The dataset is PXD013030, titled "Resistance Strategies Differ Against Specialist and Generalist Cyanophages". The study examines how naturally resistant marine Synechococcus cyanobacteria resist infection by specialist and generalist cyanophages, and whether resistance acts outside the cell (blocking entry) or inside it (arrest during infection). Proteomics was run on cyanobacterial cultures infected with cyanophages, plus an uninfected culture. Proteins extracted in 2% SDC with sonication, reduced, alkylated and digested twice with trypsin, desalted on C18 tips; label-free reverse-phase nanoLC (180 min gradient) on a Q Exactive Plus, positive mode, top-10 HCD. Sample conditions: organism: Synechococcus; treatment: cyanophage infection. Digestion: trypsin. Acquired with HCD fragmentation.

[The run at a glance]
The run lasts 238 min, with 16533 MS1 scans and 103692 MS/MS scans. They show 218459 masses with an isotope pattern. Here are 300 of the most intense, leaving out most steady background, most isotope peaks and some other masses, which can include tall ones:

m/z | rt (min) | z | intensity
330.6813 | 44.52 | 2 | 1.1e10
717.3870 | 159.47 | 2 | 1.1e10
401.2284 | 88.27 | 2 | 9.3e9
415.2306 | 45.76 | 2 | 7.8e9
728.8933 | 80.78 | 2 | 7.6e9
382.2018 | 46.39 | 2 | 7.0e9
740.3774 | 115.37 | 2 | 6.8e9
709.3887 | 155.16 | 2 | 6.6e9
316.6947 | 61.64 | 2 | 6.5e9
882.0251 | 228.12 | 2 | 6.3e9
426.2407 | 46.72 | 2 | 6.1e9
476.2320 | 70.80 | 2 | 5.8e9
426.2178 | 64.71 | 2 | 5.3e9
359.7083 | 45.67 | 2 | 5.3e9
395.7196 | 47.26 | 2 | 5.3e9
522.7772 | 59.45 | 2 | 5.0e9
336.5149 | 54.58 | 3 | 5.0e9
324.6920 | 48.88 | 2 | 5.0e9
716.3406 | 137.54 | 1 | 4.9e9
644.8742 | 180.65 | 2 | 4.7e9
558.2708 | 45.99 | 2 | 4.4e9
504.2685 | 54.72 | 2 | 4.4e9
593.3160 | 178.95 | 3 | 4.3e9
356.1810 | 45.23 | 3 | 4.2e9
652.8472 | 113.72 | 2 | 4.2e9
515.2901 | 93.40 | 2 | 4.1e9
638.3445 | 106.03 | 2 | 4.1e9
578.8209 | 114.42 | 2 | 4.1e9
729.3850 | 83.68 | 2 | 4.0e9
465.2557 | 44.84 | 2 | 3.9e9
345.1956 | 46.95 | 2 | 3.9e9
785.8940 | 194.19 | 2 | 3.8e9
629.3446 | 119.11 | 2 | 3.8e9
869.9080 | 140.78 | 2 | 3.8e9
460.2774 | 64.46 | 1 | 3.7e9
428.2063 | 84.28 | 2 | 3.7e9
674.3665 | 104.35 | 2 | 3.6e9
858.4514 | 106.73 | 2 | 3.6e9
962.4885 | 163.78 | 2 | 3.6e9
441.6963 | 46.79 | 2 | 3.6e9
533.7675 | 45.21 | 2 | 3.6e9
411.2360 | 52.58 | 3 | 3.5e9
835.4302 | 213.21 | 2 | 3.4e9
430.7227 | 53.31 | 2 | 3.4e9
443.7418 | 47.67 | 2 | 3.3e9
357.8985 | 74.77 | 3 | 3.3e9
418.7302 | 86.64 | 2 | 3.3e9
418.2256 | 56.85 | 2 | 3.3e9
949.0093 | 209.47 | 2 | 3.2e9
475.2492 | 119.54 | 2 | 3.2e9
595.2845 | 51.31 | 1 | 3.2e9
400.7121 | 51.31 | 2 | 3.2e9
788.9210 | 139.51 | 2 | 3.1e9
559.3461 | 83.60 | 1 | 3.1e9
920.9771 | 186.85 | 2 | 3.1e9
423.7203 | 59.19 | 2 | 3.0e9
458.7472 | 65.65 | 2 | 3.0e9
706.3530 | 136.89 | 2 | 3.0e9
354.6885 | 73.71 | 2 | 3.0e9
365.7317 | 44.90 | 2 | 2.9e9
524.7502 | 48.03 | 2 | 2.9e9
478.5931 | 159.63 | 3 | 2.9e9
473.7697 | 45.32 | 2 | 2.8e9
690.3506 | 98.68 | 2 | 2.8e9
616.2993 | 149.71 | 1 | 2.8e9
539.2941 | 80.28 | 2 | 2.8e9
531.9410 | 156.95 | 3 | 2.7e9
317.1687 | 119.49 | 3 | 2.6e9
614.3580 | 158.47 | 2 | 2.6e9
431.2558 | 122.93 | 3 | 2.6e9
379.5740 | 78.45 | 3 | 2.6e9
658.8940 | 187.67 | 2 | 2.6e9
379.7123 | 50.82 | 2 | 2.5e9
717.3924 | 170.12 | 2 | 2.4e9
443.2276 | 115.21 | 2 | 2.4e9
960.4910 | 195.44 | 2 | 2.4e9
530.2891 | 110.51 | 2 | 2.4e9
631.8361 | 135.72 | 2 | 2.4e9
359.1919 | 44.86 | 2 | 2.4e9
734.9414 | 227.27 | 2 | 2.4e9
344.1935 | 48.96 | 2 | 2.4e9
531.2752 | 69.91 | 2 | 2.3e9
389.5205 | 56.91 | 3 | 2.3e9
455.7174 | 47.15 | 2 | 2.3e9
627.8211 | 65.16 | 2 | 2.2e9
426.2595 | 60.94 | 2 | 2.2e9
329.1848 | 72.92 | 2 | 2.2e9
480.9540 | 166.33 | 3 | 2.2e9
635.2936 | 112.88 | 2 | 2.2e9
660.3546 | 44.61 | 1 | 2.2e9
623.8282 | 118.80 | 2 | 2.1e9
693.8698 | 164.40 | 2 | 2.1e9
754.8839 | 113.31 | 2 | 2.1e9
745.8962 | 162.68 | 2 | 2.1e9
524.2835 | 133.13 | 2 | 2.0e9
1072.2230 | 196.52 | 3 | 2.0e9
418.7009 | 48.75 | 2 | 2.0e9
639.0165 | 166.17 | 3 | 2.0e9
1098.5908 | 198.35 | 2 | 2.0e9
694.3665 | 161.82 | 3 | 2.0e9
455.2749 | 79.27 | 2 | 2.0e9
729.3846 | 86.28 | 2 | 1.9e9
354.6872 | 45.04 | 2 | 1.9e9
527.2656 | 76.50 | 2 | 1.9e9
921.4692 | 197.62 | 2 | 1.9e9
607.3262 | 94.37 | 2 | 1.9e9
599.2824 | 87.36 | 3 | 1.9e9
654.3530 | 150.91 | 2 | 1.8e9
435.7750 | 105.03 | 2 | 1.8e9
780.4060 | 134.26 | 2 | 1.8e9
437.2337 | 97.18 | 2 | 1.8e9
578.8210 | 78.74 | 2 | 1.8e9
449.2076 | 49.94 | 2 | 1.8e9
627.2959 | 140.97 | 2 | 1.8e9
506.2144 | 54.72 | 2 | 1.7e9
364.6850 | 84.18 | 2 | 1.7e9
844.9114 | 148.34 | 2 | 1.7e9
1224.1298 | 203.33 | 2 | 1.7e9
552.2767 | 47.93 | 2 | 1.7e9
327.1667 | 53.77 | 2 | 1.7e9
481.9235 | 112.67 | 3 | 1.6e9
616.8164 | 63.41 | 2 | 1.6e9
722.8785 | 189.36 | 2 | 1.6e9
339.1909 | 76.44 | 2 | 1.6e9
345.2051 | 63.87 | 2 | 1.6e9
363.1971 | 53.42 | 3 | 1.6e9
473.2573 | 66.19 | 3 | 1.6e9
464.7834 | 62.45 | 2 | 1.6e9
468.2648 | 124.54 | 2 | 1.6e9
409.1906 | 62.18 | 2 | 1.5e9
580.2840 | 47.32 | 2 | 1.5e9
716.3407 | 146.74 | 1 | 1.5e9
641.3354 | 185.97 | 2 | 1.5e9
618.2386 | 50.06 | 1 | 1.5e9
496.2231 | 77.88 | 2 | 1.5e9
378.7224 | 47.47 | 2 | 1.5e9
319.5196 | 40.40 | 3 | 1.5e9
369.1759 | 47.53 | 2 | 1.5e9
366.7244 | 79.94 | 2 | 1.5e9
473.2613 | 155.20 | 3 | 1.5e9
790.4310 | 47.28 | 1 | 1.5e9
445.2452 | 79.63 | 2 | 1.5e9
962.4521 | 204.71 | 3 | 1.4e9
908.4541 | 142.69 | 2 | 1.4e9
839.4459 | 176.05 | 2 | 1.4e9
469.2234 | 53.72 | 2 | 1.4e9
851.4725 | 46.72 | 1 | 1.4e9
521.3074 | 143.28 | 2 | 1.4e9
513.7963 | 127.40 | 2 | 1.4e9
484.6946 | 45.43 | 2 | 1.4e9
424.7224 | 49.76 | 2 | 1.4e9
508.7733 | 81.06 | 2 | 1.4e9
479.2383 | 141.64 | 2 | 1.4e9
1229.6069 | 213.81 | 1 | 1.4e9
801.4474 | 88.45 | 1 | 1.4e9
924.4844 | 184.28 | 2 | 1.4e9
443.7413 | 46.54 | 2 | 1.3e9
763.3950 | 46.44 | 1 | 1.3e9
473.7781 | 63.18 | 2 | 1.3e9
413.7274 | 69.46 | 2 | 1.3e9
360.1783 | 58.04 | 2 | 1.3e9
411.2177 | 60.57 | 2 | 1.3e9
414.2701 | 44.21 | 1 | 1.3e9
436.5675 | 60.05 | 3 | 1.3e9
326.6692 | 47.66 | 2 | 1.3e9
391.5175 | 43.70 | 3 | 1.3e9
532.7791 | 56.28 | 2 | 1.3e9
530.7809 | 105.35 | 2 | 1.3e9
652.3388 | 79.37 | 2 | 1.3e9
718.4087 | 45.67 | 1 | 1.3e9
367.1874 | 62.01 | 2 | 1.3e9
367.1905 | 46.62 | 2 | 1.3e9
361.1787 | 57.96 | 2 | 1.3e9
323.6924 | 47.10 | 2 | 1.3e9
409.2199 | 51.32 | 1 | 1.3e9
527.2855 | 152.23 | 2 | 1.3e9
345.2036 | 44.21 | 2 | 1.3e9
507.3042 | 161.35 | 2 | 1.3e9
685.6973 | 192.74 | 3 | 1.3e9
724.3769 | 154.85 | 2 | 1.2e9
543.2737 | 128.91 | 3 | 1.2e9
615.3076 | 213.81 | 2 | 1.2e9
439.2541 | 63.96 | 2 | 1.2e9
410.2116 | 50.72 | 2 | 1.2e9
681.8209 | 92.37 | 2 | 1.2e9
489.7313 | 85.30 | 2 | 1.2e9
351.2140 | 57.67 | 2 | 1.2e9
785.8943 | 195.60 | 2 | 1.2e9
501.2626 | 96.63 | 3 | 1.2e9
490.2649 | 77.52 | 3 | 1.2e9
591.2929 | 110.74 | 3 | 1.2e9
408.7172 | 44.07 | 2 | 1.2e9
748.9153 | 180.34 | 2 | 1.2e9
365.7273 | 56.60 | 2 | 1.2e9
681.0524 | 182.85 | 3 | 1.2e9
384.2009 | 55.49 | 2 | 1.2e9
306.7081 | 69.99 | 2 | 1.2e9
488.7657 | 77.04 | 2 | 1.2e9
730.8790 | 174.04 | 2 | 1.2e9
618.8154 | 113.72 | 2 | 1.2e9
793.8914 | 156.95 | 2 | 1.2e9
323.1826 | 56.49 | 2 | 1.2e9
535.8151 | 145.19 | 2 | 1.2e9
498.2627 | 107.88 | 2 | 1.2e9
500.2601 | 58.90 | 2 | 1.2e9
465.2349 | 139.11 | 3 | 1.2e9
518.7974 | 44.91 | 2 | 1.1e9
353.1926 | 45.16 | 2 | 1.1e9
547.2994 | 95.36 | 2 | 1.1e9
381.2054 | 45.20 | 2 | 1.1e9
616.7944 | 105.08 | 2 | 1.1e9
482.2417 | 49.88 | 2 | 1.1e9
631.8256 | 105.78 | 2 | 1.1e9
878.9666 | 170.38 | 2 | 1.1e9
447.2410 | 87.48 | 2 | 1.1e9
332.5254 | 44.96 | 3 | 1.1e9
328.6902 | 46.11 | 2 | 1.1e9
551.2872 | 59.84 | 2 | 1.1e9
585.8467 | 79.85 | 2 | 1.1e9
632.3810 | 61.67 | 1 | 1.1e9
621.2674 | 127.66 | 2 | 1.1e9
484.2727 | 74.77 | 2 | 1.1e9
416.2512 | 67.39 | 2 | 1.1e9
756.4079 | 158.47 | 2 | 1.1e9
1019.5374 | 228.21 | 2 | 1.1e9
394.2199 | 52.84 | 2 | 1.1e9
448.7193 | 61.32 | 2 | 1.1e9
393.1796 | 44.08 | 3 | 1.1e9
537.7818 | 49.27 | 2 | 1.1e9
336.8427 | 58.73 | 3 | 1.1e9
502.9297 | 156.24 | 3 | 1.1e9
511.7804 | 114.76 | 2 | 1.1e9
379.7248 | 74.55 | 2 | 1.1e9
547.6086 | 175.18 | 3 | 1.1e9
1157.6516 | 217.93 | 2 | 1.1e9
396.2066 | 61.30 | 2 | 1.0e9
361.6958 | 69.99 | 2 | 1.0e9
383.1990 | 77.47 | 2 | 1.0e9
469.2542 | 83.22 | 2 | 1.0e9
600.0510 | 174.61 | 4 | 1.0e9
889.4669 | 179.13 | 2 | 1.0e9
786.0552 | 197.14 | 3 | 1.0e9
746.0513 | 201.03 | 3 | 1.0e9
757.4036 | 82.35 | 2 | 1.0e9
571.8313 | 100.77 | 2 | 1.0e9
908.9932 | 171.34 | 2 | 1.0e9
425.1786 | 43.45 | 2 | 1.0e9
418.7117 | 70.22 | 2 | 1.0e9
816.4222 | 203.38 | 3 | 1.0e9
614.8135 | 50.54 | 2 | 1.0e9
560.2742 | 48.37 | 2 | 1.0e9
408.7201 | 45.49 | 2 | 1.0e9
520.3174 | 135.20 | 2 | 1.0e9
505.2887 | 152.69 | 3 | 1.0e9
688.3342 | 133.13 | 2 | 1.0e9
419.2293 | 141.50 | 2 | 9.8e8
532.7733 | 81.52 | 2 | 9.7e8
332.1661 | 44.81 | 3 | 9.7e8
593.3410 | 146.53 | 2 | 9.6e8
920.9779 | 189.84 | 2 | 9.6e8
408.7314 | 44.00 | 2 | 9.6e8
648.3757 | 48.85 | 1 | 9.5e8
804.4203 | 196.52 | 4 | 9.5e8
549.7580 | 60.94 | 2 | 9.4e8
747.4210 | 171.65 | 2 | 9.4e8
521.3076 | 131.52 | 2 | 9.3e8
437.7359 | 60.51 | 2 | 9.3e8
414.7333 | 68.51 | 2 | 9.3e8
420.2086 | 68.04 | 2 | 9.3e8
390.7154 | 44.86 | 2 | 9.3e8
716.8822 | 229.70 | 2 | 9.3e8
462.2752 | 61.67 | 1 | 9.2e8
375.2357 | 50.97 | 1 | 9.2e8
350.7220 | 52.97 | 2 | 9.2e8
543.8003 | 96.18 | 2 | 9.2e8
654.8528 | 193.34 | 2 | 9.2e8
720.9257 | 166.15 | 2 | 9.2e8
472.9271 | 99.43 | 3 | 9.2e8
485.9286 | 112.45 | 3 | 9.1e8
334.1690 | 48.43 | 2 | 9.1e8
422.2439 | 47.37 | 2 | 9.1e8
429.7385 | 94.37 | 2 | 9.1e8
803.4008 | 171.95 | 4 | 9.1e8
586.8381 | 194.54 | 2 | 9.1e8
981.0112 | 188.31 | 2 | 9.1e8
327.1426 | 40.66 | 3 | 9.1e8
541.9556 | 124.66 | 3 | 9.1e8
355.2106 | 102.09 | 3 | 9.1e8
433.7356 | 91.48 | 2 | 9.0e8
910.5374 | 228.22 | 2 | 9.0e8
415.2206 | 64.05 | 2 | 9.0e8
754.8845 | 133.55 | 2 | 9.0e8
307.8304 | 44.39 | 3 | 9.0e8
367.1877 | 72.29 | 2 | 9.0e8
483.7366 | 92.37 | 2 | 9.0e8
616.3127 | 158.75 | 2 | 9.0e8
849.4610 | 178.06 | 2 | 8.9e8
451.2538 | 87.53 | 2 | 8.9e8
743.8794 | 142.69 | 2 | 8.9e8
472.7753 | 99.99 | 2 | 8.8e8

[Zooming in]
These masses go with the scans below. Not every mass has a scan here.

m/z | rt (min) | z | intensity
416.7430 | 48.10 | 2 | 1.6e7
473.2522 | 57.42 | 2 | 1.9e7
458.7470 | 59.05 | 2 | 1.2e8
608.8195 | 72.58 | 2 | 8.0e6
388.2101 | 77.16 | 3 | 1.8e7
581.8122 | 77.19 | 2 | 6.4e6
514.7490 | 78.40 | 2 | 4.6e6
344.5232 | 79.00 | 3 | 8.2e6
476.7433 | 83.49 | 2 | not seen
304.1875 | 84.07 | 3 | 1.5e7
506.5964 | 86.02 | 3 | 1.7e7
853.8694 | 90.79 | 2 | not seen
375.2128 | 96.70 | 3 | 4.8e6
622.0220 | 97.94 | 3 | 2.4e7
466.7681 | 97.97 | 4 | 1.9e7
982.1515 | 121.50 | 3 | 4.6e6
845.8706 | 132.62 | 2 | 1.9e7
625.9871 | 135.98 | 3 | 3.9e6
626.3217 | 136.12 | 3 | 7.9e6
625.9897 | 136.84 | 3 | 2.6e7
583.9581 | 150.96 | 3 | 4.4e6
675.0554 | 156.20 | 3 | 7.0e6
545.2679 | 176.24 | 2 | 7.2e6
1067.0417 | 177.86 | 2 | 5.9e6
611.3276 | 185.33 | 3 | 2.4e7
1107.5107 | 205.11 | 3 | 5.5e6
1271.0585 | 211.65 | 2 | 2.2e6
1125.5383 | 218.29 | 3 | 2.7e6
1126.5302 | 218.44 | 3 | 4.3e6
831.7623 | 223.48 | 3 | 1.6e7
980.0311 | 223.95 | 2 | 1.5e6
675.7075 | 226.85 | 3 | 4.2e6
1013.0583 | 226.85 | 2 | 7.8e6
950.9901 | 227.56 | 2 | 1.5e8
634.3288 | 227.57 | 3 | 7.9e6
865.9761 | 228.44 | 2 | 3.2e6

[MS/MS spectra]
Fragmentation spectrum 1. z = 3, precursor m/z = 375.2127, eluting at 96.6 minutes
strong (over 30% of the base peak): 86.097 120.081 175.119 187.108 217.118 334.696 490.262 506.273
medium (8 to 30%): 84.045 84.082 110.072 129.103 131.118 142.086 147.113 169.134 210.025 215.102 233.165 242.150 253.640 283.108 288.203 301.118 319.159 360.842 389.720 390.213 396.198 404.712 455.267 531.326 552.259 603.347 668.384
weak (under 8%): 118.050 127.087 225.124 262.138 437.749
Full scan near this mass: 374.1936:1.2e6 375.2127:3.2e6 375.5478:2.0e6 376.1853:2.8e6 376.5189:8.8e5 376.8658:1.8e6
Annotation: 175.12 y1 | 288.20 y2 | 531.33 y5 | 668.38 y6 | 334.70 y6^2+ | 455.27 y8^2+ | 215.10 b2 | 389.72 y7-18^2+ | 390.21 y7-17^2+ | 187.11 a2 | 242.15 internal LQ | 84.05 imm(Q-17) | 86.10 imm(L/I) | 110.07 imm(H)
Proposed peptide: DVLQHGVSLR - 0.99

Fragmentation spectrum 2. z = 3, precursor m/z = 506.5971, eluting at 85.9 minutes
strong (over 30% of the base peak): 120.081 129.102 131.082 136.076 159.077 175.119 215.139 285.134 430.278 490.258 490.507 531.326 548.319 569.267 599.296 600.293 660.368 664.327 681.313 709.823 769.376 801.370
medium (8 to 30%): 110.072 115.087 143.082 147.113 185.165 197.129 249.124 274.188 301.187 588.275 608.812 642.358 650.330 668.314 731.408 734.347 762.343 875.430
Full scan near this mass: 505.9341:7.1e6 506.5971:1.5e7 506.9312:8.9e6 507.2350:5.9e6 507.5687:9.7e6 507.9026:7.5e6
Annotation: 175.12 y1 | 274.19 y2 | 430.28 y4 | 531.33 y5 | 660.37 y6 | 731.41 y7 | 285.13 b2 | 599.30 b6 | 642.36 y6-18 | 608.81 y13-17^2+ | 668.31 b7-18 | 131.08 internal TG-28 | 159.08 internal TG | 110.07 imm(H) | 120.08 imm(F)
Proposed peptide: FHTGGVSTAETGVVR - 0.99

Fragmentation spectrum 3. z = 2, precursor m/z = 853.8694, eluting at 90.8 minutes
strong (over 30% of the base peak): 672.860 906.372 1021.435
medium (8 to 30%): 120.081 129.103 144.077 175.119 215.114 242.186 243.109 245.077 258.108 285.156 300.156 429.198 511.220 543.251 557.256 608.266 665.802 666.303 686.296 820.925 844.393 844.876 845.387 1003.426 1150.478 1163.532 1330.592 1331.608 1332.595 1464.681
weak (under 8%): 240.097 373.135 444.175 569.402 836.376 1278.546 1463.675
Annotation: 175.12 y1 | 608.27 y4 | 1021.44 y7 | 511.22 y7^2+ | 1150.48 y8 | 1278.55 y9 | 300.16 b3 | 429.20 b4 | 557.26 b5 | 686.30 b6 | 373.14 internal DEQ | 444.18 internal ADEQ
Proposed peptide: LADEQEPW[Oxidation]NC[Carbamidomethyl]C[Carbamidomethyl]IR - 0.65 or LADEQEP[Oxidation]WNC[Carbamidomethyl]C[Carbamidomethyl]IR - 0.05

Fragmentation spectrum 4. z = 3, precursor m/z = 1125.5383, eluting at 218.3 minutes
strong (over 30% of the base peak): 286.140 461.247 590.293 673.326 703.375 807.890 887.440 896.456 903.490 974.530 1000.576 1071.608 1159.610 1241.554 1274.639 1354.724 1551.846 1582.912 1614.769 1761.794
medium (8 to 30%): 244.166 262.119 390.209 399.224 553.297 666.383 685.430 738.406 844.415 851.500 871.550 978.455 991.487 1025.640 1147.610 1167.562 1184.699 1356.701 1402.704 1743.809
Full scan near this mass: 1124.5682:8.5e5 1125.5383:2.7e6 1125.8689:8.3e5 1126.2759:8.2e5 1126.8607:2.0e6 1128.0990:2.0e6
Annotation: 390.21 y3 | 461.25 y4 | 590.29 y5 | 703.38 y6 | 903.49 y8 | 974.53 y9 | 1159.61 y12 | 1274.64 y13 | 1402.70 y15 | 1614.77 y17 | 807.89 y17^2+ | 1743.81 y18 | 553.30 b6 | 666.38 b7
Proposed peptide: GGIPDIISDGVNGC[Carbamidomethyl]LYEPDGADGGAASLIEASQR - 0.90

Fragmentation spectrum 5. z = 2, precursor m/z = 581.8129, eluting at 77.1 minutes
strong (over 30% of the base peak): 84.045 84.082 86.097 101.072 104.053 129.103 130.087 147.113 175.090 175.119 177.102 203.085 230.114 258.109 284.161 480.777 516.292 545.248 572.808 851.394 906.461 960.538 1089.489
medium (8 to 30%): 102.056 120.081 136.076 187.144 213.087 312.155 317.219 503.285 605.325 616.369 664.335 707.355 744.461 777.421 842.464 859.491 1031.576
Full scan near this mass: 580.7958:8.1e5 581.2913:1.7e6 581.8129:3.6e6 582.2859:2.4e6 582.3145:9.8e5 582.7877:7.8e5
Annotation: 147.11 y1 | 317.22 y3 | 503.29 y5 | 616.37 y6 | 744.46 y7 | 859.49 y8 | 960.54 y9 | 480.78 y9^2+ | 1031.58 y10 | 516.29 y10^2+ | 203.09 b2 | 129.10 y1-18 | 130.09 y1-17 | 842.46 y8-17 | 175.09 a2 | 572.81 prec-18^2+ | 84.05 imm(E-18) | 84.08 imm(K-17) | 86.10 imm(L/I) | 102.06 imm(E) | 104.05 imm(M)
Proposed peptide: MATDKLGEGIK - 0.99

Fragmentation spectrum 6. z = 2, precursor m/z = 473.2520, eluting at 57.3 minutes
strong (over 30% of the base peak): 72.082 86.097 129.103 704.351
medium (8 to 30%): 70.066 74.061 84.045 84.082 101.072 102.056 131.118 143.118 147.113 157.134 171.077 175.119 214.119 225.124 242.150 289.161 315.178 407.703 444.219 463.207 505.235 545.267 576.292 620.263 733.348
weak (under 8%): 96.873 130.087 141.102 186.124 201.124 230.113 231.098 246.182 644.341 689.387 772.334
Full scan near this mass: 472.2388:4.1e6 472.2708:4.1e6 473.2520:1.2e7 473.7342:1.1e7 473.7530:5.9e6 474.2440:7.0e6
Annotation: 175.12 y1 | 463.21 y3 | 576.29 y4 | 704.35 y5 | 242.15 b2 | 225.12 b2-17 | 84.05 imm(Q-17) | 86.10 imm(L/I) | 101.07 imm(Q)
Proposed peptide: LQQLC[Carbamidomethyl]QR - 0.90

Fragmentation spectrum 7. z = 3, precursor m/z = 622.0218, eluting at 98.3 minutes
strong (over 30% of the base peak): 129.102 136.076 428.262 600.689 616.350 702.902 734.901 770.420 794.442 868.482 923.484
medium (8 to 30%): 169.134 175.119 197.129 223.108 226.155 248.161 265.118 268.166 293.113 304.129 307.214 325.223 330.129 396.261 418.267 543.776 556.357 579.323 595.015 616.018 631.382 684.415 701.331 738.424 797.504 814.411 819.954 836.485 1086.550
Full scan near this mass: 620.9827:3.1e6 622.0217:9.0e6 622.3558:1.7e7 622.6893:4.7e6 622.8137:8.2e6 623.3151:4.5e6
Annotation: 175.12 y1 | 428.26 y4 | 556.36 y5 | 684.42 y6 | 797.50 y7 | 734.90 y13^2+ | 770.42 y14^2+ | 819.95 y15^2+ | 868.48 y16^2+ | 579.32 y16^3+ | 226.16 b2 | 325.22 b3 | 396.26 b4 | 702.90 y13-64^2+ | 738.42 y14-64^2+ | 836.49 y16-64^2+ | 307.21 b3-18 | 600.69 prec-64^3+ | 616.02 prec-18^3+ | 616.35 prec-17^3+ | 169.13 internal PV-28 | 197.13 internal PV | 268.17 internal PVA
Proposed peptide: KPVAPGELM[Oxidation]QLQKPVGR - 0.90 or KPVAP[Oxidation]GELMQLQKPVGR - 0.10

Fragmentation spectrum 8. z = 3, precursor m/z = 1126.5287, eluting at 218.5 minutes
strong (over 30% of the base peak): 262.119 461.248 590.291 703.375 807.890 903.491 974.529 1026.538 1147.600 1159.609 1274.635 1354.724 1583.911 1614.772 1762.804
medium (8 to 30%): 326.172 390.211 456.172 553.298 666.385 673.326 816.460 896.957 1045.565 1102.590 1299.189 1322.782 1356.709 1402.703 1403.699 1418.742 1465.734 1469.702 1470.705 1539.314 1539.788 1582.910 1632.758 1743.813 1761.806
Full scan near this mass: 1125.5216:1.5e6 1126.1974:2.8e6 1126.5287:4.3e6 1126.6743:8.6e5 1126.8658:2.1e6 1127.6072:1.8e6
Annotation: 390.21 y3 | 461.25 y4 | 590.29 y5 | 703.38 y6 | 816.46 y7 | 903.49 y8 | 974.53 y9 | 1045.57 y10 | 1102.59 y11 | 1159.61 y12 | 1274.64 y13 | 1402.70 y15 | 1614.77 y17 | 807.89 y17^2+ | 1743.81 y18 | 553.30 b6 | 666.39 b7 | 1469.70 b15 | 1632.76 b16 | 1761.81 b17 | 326.17 internal IPD | 456.17 internal PDGAD | 1403.70 y15 M+1 | 1470.71 b15 M+1 | 1762.80 b17 M+1
Proposed peptide: GGIPDIISDGVN[Deamidated]GC[Carbamidomethyl]LYEPDGADGGAASLIEASQR as its M+2 isotope - 0.90

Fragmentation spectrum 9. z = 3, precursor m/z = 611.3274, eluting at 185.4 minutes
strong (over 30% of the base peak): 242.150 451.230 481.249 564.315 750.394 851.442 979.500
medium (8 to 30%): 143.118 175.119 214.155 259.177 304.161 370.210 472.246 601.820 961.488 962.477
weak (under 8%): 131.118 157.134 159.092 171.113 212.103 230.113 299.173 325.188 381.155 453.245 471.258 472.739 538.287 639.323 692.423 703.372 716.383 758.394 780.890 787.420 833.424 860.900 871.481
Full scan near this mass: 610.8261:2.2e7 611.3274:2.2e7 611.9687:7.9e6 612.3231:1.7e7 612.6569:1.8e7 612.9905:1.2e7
Annotation: 175.12 y1 | 703.37 y6 | 716.38 y13^2+ | 758.39 b7 | 871.48 b8 | 159.09 imm(W)
Proposed peptide: RGWSASLLQEALDQTR as its M+1 isotope - 0.45

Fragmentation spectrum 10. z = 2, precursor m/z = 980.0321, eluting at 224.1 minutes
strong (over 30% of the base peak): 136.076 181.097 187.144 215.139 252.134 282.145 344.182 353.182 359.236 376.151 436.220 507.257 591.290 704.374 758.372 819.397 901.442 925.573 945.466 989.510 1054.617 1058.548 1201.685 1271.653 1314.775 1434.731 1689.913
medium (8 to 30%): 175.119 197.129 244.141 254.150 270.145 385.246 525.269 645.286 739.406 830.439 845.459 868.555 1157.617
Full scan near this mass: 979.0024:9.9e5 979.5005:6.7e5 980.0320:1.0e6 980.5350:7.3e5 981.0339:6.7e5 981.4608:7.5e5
Annotation: 868.56 y8 | 925.57 y9 | 1054.62 y10 | 1201.69 y11 | 1314.78 y12 | 1689.91 y15 | 845.46 y15^2+ | 270.15 b3 | 645.29 b6 | 758.37 b7 | 181.10 b2-18 | 252.13 b3-18 | 376.15 internal PDY | 136.08 imm(Y)
Proposed peptide: PTAPDYIFEGPGELLLVK - 0.90

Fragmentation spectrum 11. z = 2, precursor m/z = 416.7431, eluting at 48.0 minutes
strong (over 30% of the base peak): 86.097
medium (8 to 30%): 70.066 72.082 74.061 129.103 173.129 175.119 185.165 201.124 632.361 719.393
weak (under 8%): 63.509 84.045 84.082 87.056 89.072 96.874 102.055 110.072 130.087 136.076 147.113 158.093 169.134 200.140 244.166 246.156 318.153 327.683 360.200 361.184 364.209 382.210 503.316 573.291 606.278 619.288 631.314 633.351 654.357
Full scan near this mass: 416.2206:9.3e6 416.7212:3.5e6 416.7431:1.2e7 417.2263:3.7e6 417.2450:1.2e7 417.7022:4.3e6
Annotation: 147.11 y1 | 503.32 y4 | 632.36 y5 | 719.39 y6 | 360.20 y6^2+ | 201.12 b2 | 573.29 b5 | 129.10 y1-18 | 130.09 y1-17 | 173.13 a2 | 84.05 imm(E-18) | 84.08 imm(K-17) | 86.10 imm(L/I) | 102.06 imm(E)
Proposed peptide: ISEDKLK - 0.99

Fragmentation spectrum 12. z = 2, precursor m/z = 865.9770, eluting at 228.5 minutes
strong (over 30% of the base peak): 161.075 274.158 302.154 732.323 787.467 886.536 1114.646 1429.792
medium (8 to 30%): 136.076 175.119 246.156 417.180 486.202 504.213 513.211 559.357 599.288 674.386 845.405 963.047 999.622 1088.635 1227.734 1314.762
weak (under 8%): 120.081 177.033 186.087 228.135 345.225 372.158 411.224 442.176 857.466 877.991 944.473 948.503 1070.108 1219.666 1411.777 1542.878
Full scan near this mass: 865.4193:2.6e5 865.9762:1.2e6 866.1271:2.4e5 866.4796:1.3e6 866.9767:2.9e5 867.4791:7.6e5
Annotation: 175.12 y1 | 246.16 y2 | 345.23 y3 | 559.36 y5 | 674.39 y6 | 787.47 y7 | 886.54 y8 | 999.62 y9 | 1114.65 y10 | 1227.73 y11 | 1314.76 y12 | 1429.79 y13 | 1542.88 y14 | 302.15 b2 | 417.18 b3 | 504.21 b4 | 732.32 b6 | 845.41 b7 | 944.47 b8 | 1411.78 y13-18 | 486.20 b4-18 | 599.29 b5-18 | 161.08 a1 | 274.16 a2 | 857.47 prec-17^2+
Proposed peptide: [Carbamidomethyl]-MIDSLDLVIDTIVAR - 0.75 or M[Carbamidomethyl]IDSLDLVIDTIVAR - 0.15

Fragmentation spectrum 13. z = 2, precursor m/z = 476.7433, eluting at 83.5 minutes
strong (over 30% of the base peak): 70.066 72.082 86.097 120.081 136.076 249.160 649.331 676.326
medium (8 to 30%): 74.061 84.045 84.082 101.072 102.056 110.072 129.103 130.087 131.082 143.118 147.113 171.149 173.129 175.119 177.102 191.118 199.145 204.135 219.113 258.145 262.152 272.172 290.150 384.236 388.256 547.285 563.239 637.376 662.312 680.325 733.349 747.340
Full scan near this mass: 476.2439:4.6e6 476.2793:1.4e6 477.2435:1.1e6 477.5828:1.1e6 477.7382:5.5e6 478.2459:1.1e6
Annotation: 175.12 y1 | 290.15 y2 | 547.29 y5 | 676.33 y6 | 249.16 a2 | 258.15 internal SLG | 84.05 imm(E-18) | 86.10 imm(L/I) | 102.06 imm(E) | 136.08 imm(Y)
Proposed peptide: YIESLGDR - 0.95

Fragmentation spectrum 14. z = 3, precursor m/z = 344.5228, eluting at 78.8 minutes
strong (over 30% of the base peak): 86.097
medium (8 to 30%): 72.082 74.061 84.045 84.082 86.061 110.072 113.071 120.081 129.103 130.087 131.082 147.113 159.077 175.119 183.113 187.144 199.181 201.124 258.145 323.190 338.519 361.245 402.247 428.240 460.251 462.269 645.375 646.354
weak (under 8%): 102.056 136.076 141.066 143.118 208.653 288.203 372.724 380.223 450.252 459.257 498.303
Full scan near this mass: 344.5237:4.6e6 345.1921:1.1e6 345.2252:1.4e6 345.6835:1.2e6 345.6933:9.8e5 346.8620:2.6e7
Annotation: 147.11 y1 | 74.06 y1^2+ | 361.25 y3 | 498.30 y4 | 645.38 y5 | 323.19 y5^2+ | 372.72 y6^2+ | 159.08 b2 | 129.10 y1-18 | 130.09 y1-17 | 428.24 y7-18^2+ | 141.07 b2-18 | 131.08 a2 | 338.52 prec-18^3+ | 72.08 imm(V) | 84.05 imm(E-18) | 84.08 imm(K-17) | 86.10 imm(L/I) | 102.06 imm(E) | 110.07 imm(H) | 120.08 imm(F)
Proposed peptide: GTEVFHTLK - 0.99

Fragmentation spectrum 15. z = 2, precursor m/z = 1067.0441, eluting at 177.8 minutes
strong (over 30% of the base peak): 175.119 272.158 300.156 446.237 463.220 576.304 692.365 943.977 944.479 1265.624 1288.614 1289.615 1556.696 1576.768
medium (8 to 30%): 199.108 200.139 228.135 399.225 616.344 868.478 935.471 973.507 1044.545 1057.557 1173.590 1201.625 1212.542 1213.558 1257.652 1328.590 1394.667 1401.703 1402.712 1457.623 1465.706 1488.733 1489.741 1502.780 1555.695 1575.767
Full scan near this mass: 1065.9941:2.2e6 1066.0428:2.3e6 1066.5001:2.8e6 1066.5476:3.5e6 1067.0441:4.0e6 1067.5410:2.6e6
Annotation: 175.12 y1 | 446.24 y4 | 616.34 y6 | 973.51 y10 | 1044.55 y11 | 1173.59 y12 | 1288.61 y13 | 1401.70 y14 | 1488.73 y15 | 1575.77 y16 | 943.98 y19^2+ | 935.47 y19-17^2+ | 399.23 internal PTLS | 944.48 y19^2+ M+1 | 1289.62 y13 M+1 | 1402.71 y14 M+1 | 1489.74 y15 M+1 | 1576.77 y16 M+1
Proposed peptide: LMPTLSSLDEANTAAAVAAER as its M+2 isotope - 0.99

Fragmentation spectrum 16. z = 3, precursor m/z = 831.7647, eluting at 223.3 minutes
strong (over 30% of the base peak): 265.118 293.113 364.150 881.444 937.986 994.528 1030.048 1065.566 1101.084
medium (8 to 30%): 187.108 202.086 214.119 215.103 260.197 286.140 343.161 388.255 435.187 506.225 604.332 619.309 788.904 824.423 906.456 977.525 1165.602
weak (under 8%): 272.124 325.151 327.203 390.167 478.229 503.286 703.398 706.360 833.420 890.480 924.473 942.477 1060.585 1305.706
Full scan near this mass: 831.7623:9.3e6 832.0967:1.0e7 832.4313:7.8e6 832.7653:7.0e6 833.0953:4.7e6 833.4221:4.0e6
Annotation: 260.20 y2 | 388.26 y3 | 503.29 y4 | 604.33 y5 | 703.40 y6 | 788.90 y13^2+ | 824.42 y14^2+ | 881.44 y15^2+ | 937.99 y16^2+ | 994.53 y17^2+ | 1030.05 y18^2+ | 1065.57 y19^2+ | 1101.08 y20^2+ | 1165.60 y21^2+ | 293.11 b2 | 364.15 b3 | 435.19 b4 | 506.23 b5 | 619.31 b6 | 265.12 a2 | 478.23 a5 | 214.12 internal AAA | 272.12 internal EAA | 327.20 internal AAAL | 343.16 internal EAAA
Proposed peptide: YEAAALLNAC[Carbamidomethyl]LDRVTEVTDQLK - 0.99

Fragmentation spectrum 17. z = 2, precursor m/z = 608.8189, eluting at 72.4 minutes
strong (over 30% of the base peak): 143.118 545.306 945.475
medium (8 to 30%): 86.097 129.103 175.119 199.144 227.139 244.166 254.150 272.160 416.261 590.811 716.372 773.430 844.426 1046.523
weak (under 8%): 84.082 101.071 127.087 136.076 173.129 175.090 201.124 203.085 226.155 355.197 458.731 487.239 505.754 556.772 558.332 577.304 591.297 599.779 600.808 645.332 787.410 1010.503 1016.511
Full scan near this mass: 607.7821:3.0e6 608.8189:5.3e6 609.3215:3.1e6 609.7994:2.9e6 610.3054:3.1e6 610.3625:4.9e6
Annotation: 175.12 y1 | 416.26 y3 | 645.33 y5 | 716.37 y6 | 787.41 y7 | 844.43 y8 | 945.48 y9 | 1046.52 y10 | 272.16 b2 | 254.15 b2-18 | 355.20 b3-18 | 143.12 a1 | 244.17 a2 | 86.10 imm(L/I) | 101.07 imm(Q)
Proposed peptide: [Carbamidomethyl]-ITTGAANDLQR - 0.80

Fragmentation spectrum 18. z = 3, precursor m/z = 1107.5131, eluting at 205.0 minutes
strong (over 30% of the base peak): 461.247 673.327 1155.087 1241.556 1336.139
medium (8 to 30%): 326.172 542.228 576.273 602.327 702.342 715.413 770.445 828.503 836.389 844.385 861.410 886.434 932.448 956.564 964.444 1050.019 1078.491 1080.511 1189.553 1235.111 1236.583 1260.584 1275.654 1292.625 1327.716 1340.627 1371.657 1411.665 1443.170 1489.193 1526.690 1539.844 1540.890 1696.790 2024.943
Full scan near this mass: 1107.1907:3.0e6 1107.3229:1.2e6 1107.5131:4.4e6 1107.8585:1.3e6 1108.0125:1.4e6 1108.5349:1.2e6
Annotation: 702.34 y6 | 1275.65 y12 | 886.43 y16^2+ | 1050.02 y19^2+ | 1155.09 y21^2+ | 1235.11 y22^2+ | 1292.63 y23^2+ | 1336.14 y24^2+ | 1371.66 y25^2+ | 326.17 b3-18
Proposed peptide: EITSM[Oxidation]ASDC[Carbamidomethyl]PIDVLYFADSTGSLKPDDISR as its M+1 isotope - 0.90

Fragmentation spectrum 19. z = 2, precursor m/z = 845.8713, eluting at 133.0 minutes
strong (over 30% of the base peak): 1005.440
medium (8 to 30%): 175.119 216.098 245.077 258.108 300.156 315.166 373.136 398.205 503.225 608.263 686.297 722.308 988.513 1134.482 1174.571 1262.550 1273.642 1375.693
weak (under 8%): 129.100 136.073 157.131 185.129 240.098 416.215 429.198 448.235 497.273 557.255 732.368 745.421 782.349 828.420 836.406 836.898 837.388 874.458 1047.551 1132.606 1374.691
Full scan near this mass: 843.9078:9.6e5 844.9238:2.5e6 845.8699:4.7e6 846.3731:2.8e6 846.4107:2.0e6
Annotation: 175.12 y1 | 448.24 y3 | 608.26 y4 | 722.31 y5 | 1005.44 y7 | 503.23 y7^2+ | 1134.48 y8 | 1262.55 y9 | 185.13 b2 | 300.16 b3 | 429.20 b4 | 557.26 b5 | 686.30 b6 | 157.13 a2 | 240.10 internal EQ-18 | 245.08 internal DE | 258.11 internal EQ | 373.14 internal DEQ
Proposed peptide: LADEQEPWNC[Carbamidomethyl]C[Carbamidomethyl]IR - 0.99
Probably mixed in: SQVTVGENEGIESALR, charge 2, m/z 844.93; its peaks: 216.10 b2 | 315.17 b3 | 416.22 b4 | 745.42 y7 | 874.46 y8 | 988.51 y9 | 1174.57 y11 | 1273.64 y12 | 1374.69 y13

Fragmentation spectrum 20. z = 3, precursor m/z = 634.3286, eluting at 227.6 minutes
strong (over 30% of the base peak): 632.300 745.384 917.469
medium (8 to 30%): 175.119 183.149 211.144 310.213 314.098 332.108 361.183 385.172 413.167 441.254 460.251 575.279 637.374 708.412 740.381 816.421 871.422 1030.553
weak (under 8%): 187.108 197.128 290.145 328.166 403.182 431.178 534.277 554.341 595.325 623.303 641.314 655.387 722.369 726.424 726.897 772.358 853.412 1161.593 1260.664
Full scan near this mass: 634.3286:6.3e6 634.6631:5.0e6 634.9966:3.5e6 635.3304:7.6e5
Annotation: 175.12 y1 | 290.15 y2 | 361.18 y3 | 460.25 y4 | 575.28 y5 | 632.30 y6 | 745.38 y7 | 816.42 y8 | 917.47 y9 | 1030.55 y10 | 1161.59 y11 | 1260.66 y12 | 332.11 b3 | 431.18 b4 | 641.31 b6 | 740.38 b7 | 871.42 b8 | 726.90 y14-18^2+ | 314.10 b3-18 | 413.17 b4-18 | 623.30 b6-18 | 722.37 b7-18 | 853.41 b8-18 | 403.18 a4 | 183.15 internal PI-28 | 197.13 internal VP | 211.14 internal PI | 310.21 internal VPI | 441.25 internal PIVM | 554.34 internal PIVML | 655.39 internal PIVMLT
Proposed peptide: ESDVPIVMLTALGDVADR - 0.99

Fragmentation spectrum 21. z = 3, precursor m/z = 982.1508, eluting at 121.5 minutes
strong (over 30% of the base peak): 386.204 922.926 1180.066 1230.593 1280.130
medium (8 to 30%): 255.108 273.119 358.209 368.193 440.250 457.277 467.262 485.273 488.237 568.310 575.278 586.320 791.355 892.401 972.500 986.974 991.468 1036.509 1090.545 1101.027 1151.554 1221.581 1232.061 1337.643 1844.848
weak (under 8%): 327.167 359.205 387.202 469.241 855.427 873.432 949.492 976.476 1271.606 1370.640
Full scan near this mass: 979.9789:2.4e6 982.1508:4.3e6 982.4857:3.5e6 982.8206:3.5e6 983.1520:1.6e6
Annotation: 359.21 y3 | 575.28 y5 | 791.36 y7 | 892.40 y8 | 991.47 y9 | 1090.55 y10 | 1844.85 y18 | 922.93 y18^2+ | 986.97 y19^2+ | 1036.51 y20^2+ | 1101.03 y21^2+ | 1151.55 y22^2+ | 1180.07 y23^2+ | 1230.59 y24^2+ | 1280.13 y25^2+ | 273.12 b4 | 386.20 b5 | 485.27 b6 | 586.32 b7 | 873.43 b10 | 972.50 b11 | 1221.58 y24-18^2+ | 1271.61 y25-17^2+ | 255.11 b4-18 | 368.19 b5-18 | 467.26 b6-18 | 568.31 b7-18 | 855.43 b10-18 | 358.21 a5 | 457.28 a6 | 976.48 prec-17^3+
Proposed peptide: GGSALVTGTEVKPPQGGASC[Carbamidomethyl]VVTTDSESPR - 0.99

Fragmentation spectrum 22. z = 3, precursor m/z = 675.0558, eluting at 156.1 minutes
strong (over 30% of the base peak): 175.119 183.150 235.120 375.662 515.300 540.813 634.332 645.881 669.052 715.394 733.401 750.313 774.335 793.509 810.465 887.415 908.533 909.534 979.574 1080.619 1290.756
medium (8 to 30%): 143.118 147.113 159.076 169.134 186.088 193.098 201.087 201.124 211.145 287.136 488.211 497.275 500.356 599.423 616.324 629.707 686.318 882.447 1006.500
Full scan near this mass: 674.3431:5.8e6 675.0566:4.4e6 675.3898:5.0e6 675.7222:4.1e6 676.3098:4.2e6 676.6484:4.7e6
Annotation: 175.12 y1 | 500.36 y4 | 599.42 y5 | 793.51 y7 | 908.53 y8 | 979.57 y9 | 1080.62 y10 | 540.81 y10^2+ | 1290.76 y12 | 645.88 y12^2+ | 235.12 b2 | 634.33 b7 | 733.40 b8 | 616.32 b7-18 | 715.39 b8-18 | 669.05 prec-18^3+ | 159.08 internal AS | 183.15 internal PI-28 | 201.12 internal SL | 211.15 internal PI | 497.28 internal PGASLA
Proposed peptide: HPGASLAVPITADGHVVLLR - 0.99

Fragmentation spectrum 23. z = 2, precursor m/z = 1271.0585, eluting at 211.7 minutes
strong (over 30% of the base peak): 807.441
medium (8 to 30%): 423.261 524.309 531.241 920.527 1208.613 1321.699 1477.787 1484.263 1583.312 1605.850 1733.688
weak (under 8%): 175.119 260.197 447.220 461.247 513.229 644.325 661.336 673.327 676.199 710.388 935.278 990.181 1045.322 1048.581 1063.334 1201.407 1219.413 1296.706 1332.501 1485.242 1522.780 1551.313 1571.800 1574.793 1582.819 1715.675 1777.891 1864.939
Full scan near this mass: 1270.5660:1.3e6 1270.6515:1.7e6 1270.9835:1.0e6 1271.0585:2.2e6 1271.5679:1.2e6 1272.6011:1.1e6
Annotation: 260.20 y2 | 423.26 y3 | 524.31 y4 | 710.39 y5 | 807.44 y6 | 920.53 y7 | 1048.58 y8 | 1208.61 y9 | 1321.70 y10 | 1477.79 y12 | 1605.85 y14 | 1777.89 y16 | 1864.94 y17 | 676.20 b8 | 935.28 b11 | 1063.33 b13 | 1332.50 b16 | 1733.69 b19 | 1045.32 b13-18 | 1715.68 b19-18 | 661.34 internal PWTYL
Proposed peptide: GGC[Carbamidomethyl]GGDGDSGDGAGVLC[Carbamidomethyl]QIPWTYLK as its M+1 isotope - 0.90

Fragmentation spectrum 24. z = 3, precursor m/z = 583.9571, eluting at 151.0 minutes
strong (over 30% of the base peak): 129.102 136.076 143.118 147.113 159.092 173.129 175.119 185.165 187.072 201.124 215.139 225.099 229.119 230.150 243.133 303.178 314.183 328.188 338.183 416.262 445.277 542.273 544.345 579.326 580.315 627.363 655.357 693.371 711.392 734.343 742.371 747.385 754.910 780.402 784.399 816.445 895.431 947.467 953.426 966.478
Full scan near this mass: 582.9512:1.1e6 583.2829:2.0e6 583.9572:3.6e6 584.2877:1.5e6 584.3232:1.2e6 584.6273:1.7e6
Annotation: 175.12 y1 | 303.18 y2 | 416.26 y3 | 579.33 y4 | 693.37 y5 | 780.40 y6 | 895.43 y7 | 225.10 b2 | 338.18 b3 | 243.13 b4^2+ | 542.27 b5 | 655.36 b6 | 784.40 b7 | 627.36 a6 | 187.07 internal AD | 136.08 imm(Y)
Proposed peptide: SHLFGLEADSNYLQR - 0.99

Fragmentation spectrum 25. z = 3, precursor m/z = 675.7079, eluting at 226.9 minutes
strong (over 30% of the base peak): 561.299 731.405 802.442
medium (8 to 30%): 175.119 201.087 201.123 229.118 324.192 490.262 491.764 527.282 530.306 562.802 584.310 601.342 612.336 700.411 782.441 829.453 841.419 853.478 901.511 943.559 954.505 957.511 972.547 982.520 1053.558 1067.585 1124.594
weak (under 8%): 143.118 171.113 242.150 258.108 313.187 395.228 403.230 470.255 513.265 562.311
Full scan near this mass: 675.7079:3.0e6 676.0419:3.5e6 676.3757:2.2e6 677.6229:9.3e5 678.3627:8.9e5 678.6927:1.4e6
Annotation: 175.12 y1 | 403.23 y3 | 490.26 y4 | 561.30 y5 | 731.41 y7 | 802.44 y8 | 901.51 y9 | 972.55 y10 | 229.12 b2 | 612.34 b6 | 782.44 b8 | 853.48 b9 | 982.52 b10 | 1053.56 b11 | 1124.59 b12 | 324.19 b3-18 | 395.23 b4-18 | 201.12 a2 | 143.12 internal GL-28 | 171.11 internal GL | 201.09 internal AE | 242.15 internal AGL | 313.19 internal LAQ
Proposed peptide: EVLAQAGLAEAAVAGLASIDR - 0.99

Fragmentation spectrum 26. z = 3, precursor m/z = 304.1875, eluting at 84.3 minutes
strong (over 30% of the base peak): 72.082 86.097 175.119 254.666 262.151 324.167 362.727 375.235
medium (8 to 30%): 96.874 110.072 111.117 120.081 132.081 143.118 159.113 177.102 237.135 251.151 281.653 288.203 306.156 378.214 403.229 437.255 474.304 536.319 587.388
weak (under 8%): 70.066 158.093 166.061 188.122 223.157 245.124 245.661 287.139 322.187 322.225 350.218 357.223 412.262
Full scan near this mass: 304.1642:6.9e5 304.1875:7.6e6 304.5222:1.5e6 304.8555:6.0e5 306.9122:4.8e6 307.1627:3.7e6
Annotation: 175.12 y1 | 262.15 y2 | 375.24 y3 | 188.12 y3^2+ | 474.30 y4 | 587.39 y5 | 362.73 y6^2+ | 412.26 y7^2+ | 324.17 b3 | 437.26 b4 | 536.32 b5 | 158.09 y1-17 | 245.12 y2-17 | 357.22 y3-18 | 306.16 b3-18 | 159.11 a2 | 223.16 internal HL-28 | 237.14 internal VH | 251.15 internal HL | 350.22 internal VHL | 72.08 imm(V) | 86.10 imm(L/I) | 110.07 imm(H)
Proposed peptide: SVHLVLSR - 0.99

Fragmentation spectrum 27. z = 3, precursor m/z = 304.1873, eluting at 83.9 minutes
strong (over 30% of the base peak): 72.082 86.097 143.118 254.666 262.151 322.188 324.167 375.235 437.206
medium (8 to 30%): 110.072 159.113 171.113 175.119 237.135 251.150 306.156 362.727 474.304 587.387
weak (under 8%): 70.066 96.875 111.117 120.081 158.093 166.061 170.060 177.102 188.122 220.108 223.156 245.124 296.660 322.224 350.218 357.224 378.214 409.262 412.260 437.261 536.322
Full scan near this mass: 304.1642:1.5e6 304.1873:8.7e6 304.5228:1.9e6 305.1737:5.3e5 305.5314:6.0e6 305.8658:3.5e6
The same precursor as scan 26 and at about the same time. Shared peaks include scan 26's y1, y2, y3, y3^2+, y4, y5, y6^2+ and y7^2+.
Annotation: 175.12 y1 | 262.15 y2 | 375.24 y3 | 188.12 y3^2+ | 474.30 y4 | 587.39 y5 | 362.73 y6^2+ | 412.26 y7^2+ | 324.17 b3 | 536.32 b5 | 158.09 y1-17 | 245.12 y2-17 | 357.22 y3-18 | 306.16 b3-18 | 159.11 a2 | 223.16 internal HL-28 | 237.14 internal VH | 251.15 internal HL | 350.22 internal VHL | 72.08 imm(V) | 86.10 imm(L/I) | 110.07 imm(H)
Proposed peptide: SVHLVLSR - 0.99

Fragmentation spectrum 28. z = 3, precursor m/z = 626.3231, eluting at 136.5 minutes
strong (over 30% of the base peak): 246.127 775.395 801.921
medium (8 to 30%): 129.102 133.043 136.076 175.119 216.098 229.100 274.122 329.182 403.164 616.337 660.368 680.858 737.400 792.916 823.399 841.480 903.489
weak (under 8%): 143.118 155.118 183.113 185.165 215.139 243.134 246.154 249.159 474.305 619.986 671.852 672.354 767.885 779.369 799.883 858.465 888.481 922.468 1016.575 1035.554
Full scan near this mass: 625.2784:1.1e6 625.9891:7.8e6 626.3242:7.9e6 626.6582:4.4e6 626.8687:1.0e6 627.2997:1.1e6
Annotation: 175.12 y1 | 474.31 y4 | 660.37 y6 | 775.40 y7 | 903.49 y8 | 1016.58 y9 | 616.34 y11^2+ | 680.86 y12^2+ | 737.40 y13^2+ | 801.92 y14^2+ | 858.47 y15^2+ | 274.12 b2 | 403.16 b3 | 671.85 y12-18^2+ | 792.92 y14-18^2+ | 133.04 a1 | 246.13 a2 | 619.99 prec-18^3+ | 215.14 internal IE-28 | 216.10 internal SQ | 243.13 internal IE | 329.18 internal SQL | 672.35 y12-18^2+ M+1
Proposed peptide: C[Carbamidomethyl]IELESQLKN[Deamidated]GEISVR as its M+1 isotope - 0.60

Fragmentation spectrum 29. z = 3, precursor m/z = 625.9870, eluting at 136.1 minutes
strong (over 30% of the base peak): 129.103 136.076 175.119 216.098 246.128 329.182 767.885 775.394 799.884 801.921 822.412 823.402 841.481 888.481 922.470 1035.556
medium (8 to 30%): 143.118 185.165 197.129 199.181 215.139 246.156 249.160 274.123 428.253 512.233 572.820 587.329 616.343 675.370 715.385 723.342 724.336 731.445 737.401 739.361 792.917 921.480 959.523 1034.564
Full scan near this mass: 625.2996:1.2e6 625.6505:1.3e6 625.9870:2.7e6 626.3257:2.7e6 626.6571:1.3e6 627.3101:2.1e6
Annotation: 175.12 y1 | 775.39 y7 | 572.82 y10^2+ | 616.34 y11^2+ | 737.40 y13^2+ | 801.92 y14^2+ | 274.12 b2 | 792.92 y14-18^2+ | 246.13 a2 | 329.18 internal SQL
Proposed peptide: C[Carbamidomethyl]IELESQLKN[Deamidated]GEISVR - 0.65

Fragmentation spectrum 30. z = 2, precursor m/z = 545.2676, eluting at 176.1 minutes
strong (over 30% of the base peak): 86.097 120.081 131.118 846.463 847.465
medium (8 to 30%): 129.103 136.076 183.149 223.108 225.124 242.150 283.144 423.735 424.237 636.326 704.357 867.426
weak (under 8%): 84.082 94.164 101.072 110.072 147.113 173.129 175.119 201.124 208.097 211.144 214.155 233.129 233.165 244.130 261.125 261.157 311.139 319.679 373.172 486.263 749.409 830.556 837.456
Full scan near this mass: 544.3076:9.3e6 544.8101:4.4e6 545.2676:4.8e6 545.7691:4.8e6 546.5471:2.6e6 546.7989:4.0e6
Annotation: 223.11 y2 | 244.13 b2 | 373.17 b3 | 704.36 b6 | 867.43 b7 | 283.14 internal FY-28 | 311.14 internal FY | 84.08 imm(K-17) | 86.10 imm(L/I) | 120.08 imm(F) | 136.08 imm(Y)
Proposed peptide: DKEIAFYFG - 0.98

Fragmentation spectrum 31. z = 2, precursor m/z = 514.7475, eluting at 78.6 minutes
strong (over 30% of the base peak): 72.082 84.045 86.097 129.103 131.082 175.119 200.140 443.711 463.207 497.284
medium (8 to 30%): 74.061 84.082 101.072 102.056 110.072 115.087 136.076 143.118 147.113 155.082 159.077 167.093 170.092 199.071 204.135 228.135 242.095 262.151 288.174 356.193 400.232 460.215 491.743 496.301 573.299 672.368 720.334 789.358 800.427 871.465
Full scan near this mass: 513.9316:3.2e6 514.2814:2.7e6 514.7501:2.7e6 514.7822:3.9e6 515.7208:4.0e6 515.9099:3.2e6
Annotation: 147.11 y1 | 789.36 y6 | 443.71 y7^2+ | 460.22 b5 | 129.10 y1-18 | 200.14 y2-18 | 115.09 a2 | 84.08 imm(K-17) | 136.08 imm(Y)
Proposed peptide: AAPGYYM[Carbamidomethyl]AK - 0.40

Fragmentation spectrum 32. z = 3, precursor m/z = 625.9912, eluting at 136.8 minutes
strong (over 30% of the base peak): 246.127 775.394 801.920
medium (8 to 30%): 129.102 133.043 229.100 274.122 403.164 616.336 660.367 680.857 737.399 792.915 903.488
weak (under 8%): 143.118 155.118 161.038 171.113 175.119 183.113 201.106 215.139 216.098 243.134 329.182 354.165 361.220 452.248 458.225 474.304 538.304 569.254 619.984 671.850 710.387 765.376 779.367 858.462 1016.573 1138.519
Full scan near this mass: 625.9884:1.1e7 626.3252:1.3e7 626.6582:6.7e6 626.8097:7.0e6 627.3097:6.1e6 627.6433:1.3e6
Annotation: 175.12 y1 | 361.22 y3 | 474.30 y4 | 660.37 y6 | 775.39 y7 | 903.49 y8 | 452.25 y8^2+ | 1016.57 y9 | 616.34 y11^2+ | 680.86 y12^2+ | 737.40 y13^2+ | 801.92 y14^2+ | 858.46 y15^2+ | 274.12 b2 | 403.16 b3 | 671.85 y12-18^2+ | 792.92 y14-18^2+ | 133.04 a1 | 246.13 a2 | 619.98 prec-18^3+ | 215.14 internal IE-28 | 216.10 internal SQ | 243.13 internal IE | 329.18 internal SQL | 458.23 internal LESQ
Proposed peptide: C[Carbamidomethyl]IELESQLKN[Deamidated]GEISVR - 0.99

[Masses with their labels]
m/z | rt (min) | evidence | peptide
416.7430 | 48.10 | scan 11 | ISEDKLK
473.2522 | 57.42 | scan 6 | LQQLC[Carbamidomethyl]QR
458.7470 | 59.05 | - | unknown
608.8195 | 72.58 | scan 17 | [Carbamidomethyl]-ITTGAANDLQR (uncertain)
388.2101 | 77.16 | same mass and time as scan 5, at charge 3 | MATDKLGEGIK
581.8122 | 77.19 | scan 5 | MATDKLGEGIK
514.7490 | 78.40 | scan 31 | AAPGYYM[Carbamidomethyl]AK (only a guess)
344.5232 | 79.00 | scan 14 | GTEVFHTLK
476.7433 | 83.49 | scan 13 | YIESLGDR
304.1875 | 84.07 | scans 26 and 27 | SVHLVLSR
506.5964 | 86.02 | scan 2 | FHTGGVSTAETGVVR
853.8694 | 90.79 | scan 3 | LADEQEPW[Oxidation]NC[Carbamidomethyl]C[Carbamidomethyl]IR (uncertain)
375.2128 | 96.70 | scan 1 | DVLQHGVSLR
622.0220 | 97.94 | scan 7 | KPVAPGELM[Oxidation]QLQKPVGR (site uncertain)
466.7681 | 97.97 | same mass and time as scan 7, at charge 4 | KPVAPGELM[Oxidation]QLQKPVGR (site uncertain)
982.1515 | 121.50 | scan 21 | GGSALVTGTEVKPPQGGASC[Carbamidomethyl]VVTTDSESPR
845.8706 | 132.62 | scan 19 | LADEQEPWNC[Carbamidomethyl]C[Carbamidomethyl]IR
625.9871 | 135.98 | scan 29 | C[Carbamidomethyl]IELESQLKN[Deamidated]GEISVR (uncertain)
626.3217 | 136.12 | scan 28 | C[Carbamidomethyl]IELESQLKN[Deamidated]GEISVR as its M+1 isotope (uncertain)
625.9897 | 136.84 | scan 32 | C[Carbamidomethyl]IELESQLKN[Deamidated]GEISVR
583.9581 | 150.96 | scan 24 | SHLFGLEADSNYLQR
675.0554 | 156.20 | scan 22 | HPGASLAVPITADGHVVLLR
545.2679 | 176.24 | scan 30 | DKEIAFYFG
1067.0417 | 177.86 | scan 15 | LMPTLSSLDEANTAAAVAAER as its M+2 isotope
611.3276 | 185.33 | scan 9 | RGWSASLLQEALDQTR as its M+1 isotope (only a guess)
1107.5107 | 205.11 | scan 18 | EITSM[Oxidation]ASDC[Carbamidomethyl]PIDVLYFADSTGSLKPDDISR as its M+1 isotope
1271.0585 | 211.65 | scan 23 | GGC[Carbamidomethyl]GGDGDSGDGAGVLC[Carbamidomethyl]QIPWTYLK as its M+1 isotope
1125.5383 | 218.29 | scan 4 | GGIPDIISDGVNGC[Carbamidomethyl]LYEPDGADGGAASLIEASQR
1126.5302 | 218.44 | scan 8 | GGIPDIISDGVN[Deamidated]GC[Carbamidomethyl]LYEPDGADGGAASLIEASQR as its M+2 isotope
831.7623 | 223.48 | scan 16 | YEAAALLNAC[Carbamidomethyl]LDRVTEVTDQLK
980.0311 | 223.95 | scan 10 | PTAPDYIFEGPGELLLVK
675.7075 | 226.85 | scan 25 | EVLAQAGLAEAAVAGLASIDR
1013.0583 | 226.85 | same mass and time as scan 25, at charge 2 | EVLAQAGLAEAAVAGLASIDR
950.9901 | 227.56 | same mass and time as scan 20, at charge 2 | ESDVPIVMLTALGDVADR
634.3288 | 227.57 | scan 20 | ESDVPIVMLTALGDVADR
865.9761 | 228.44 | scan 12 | [Carbamidomethyl]-MIDSLDLVIDTIVAR (site uncertain)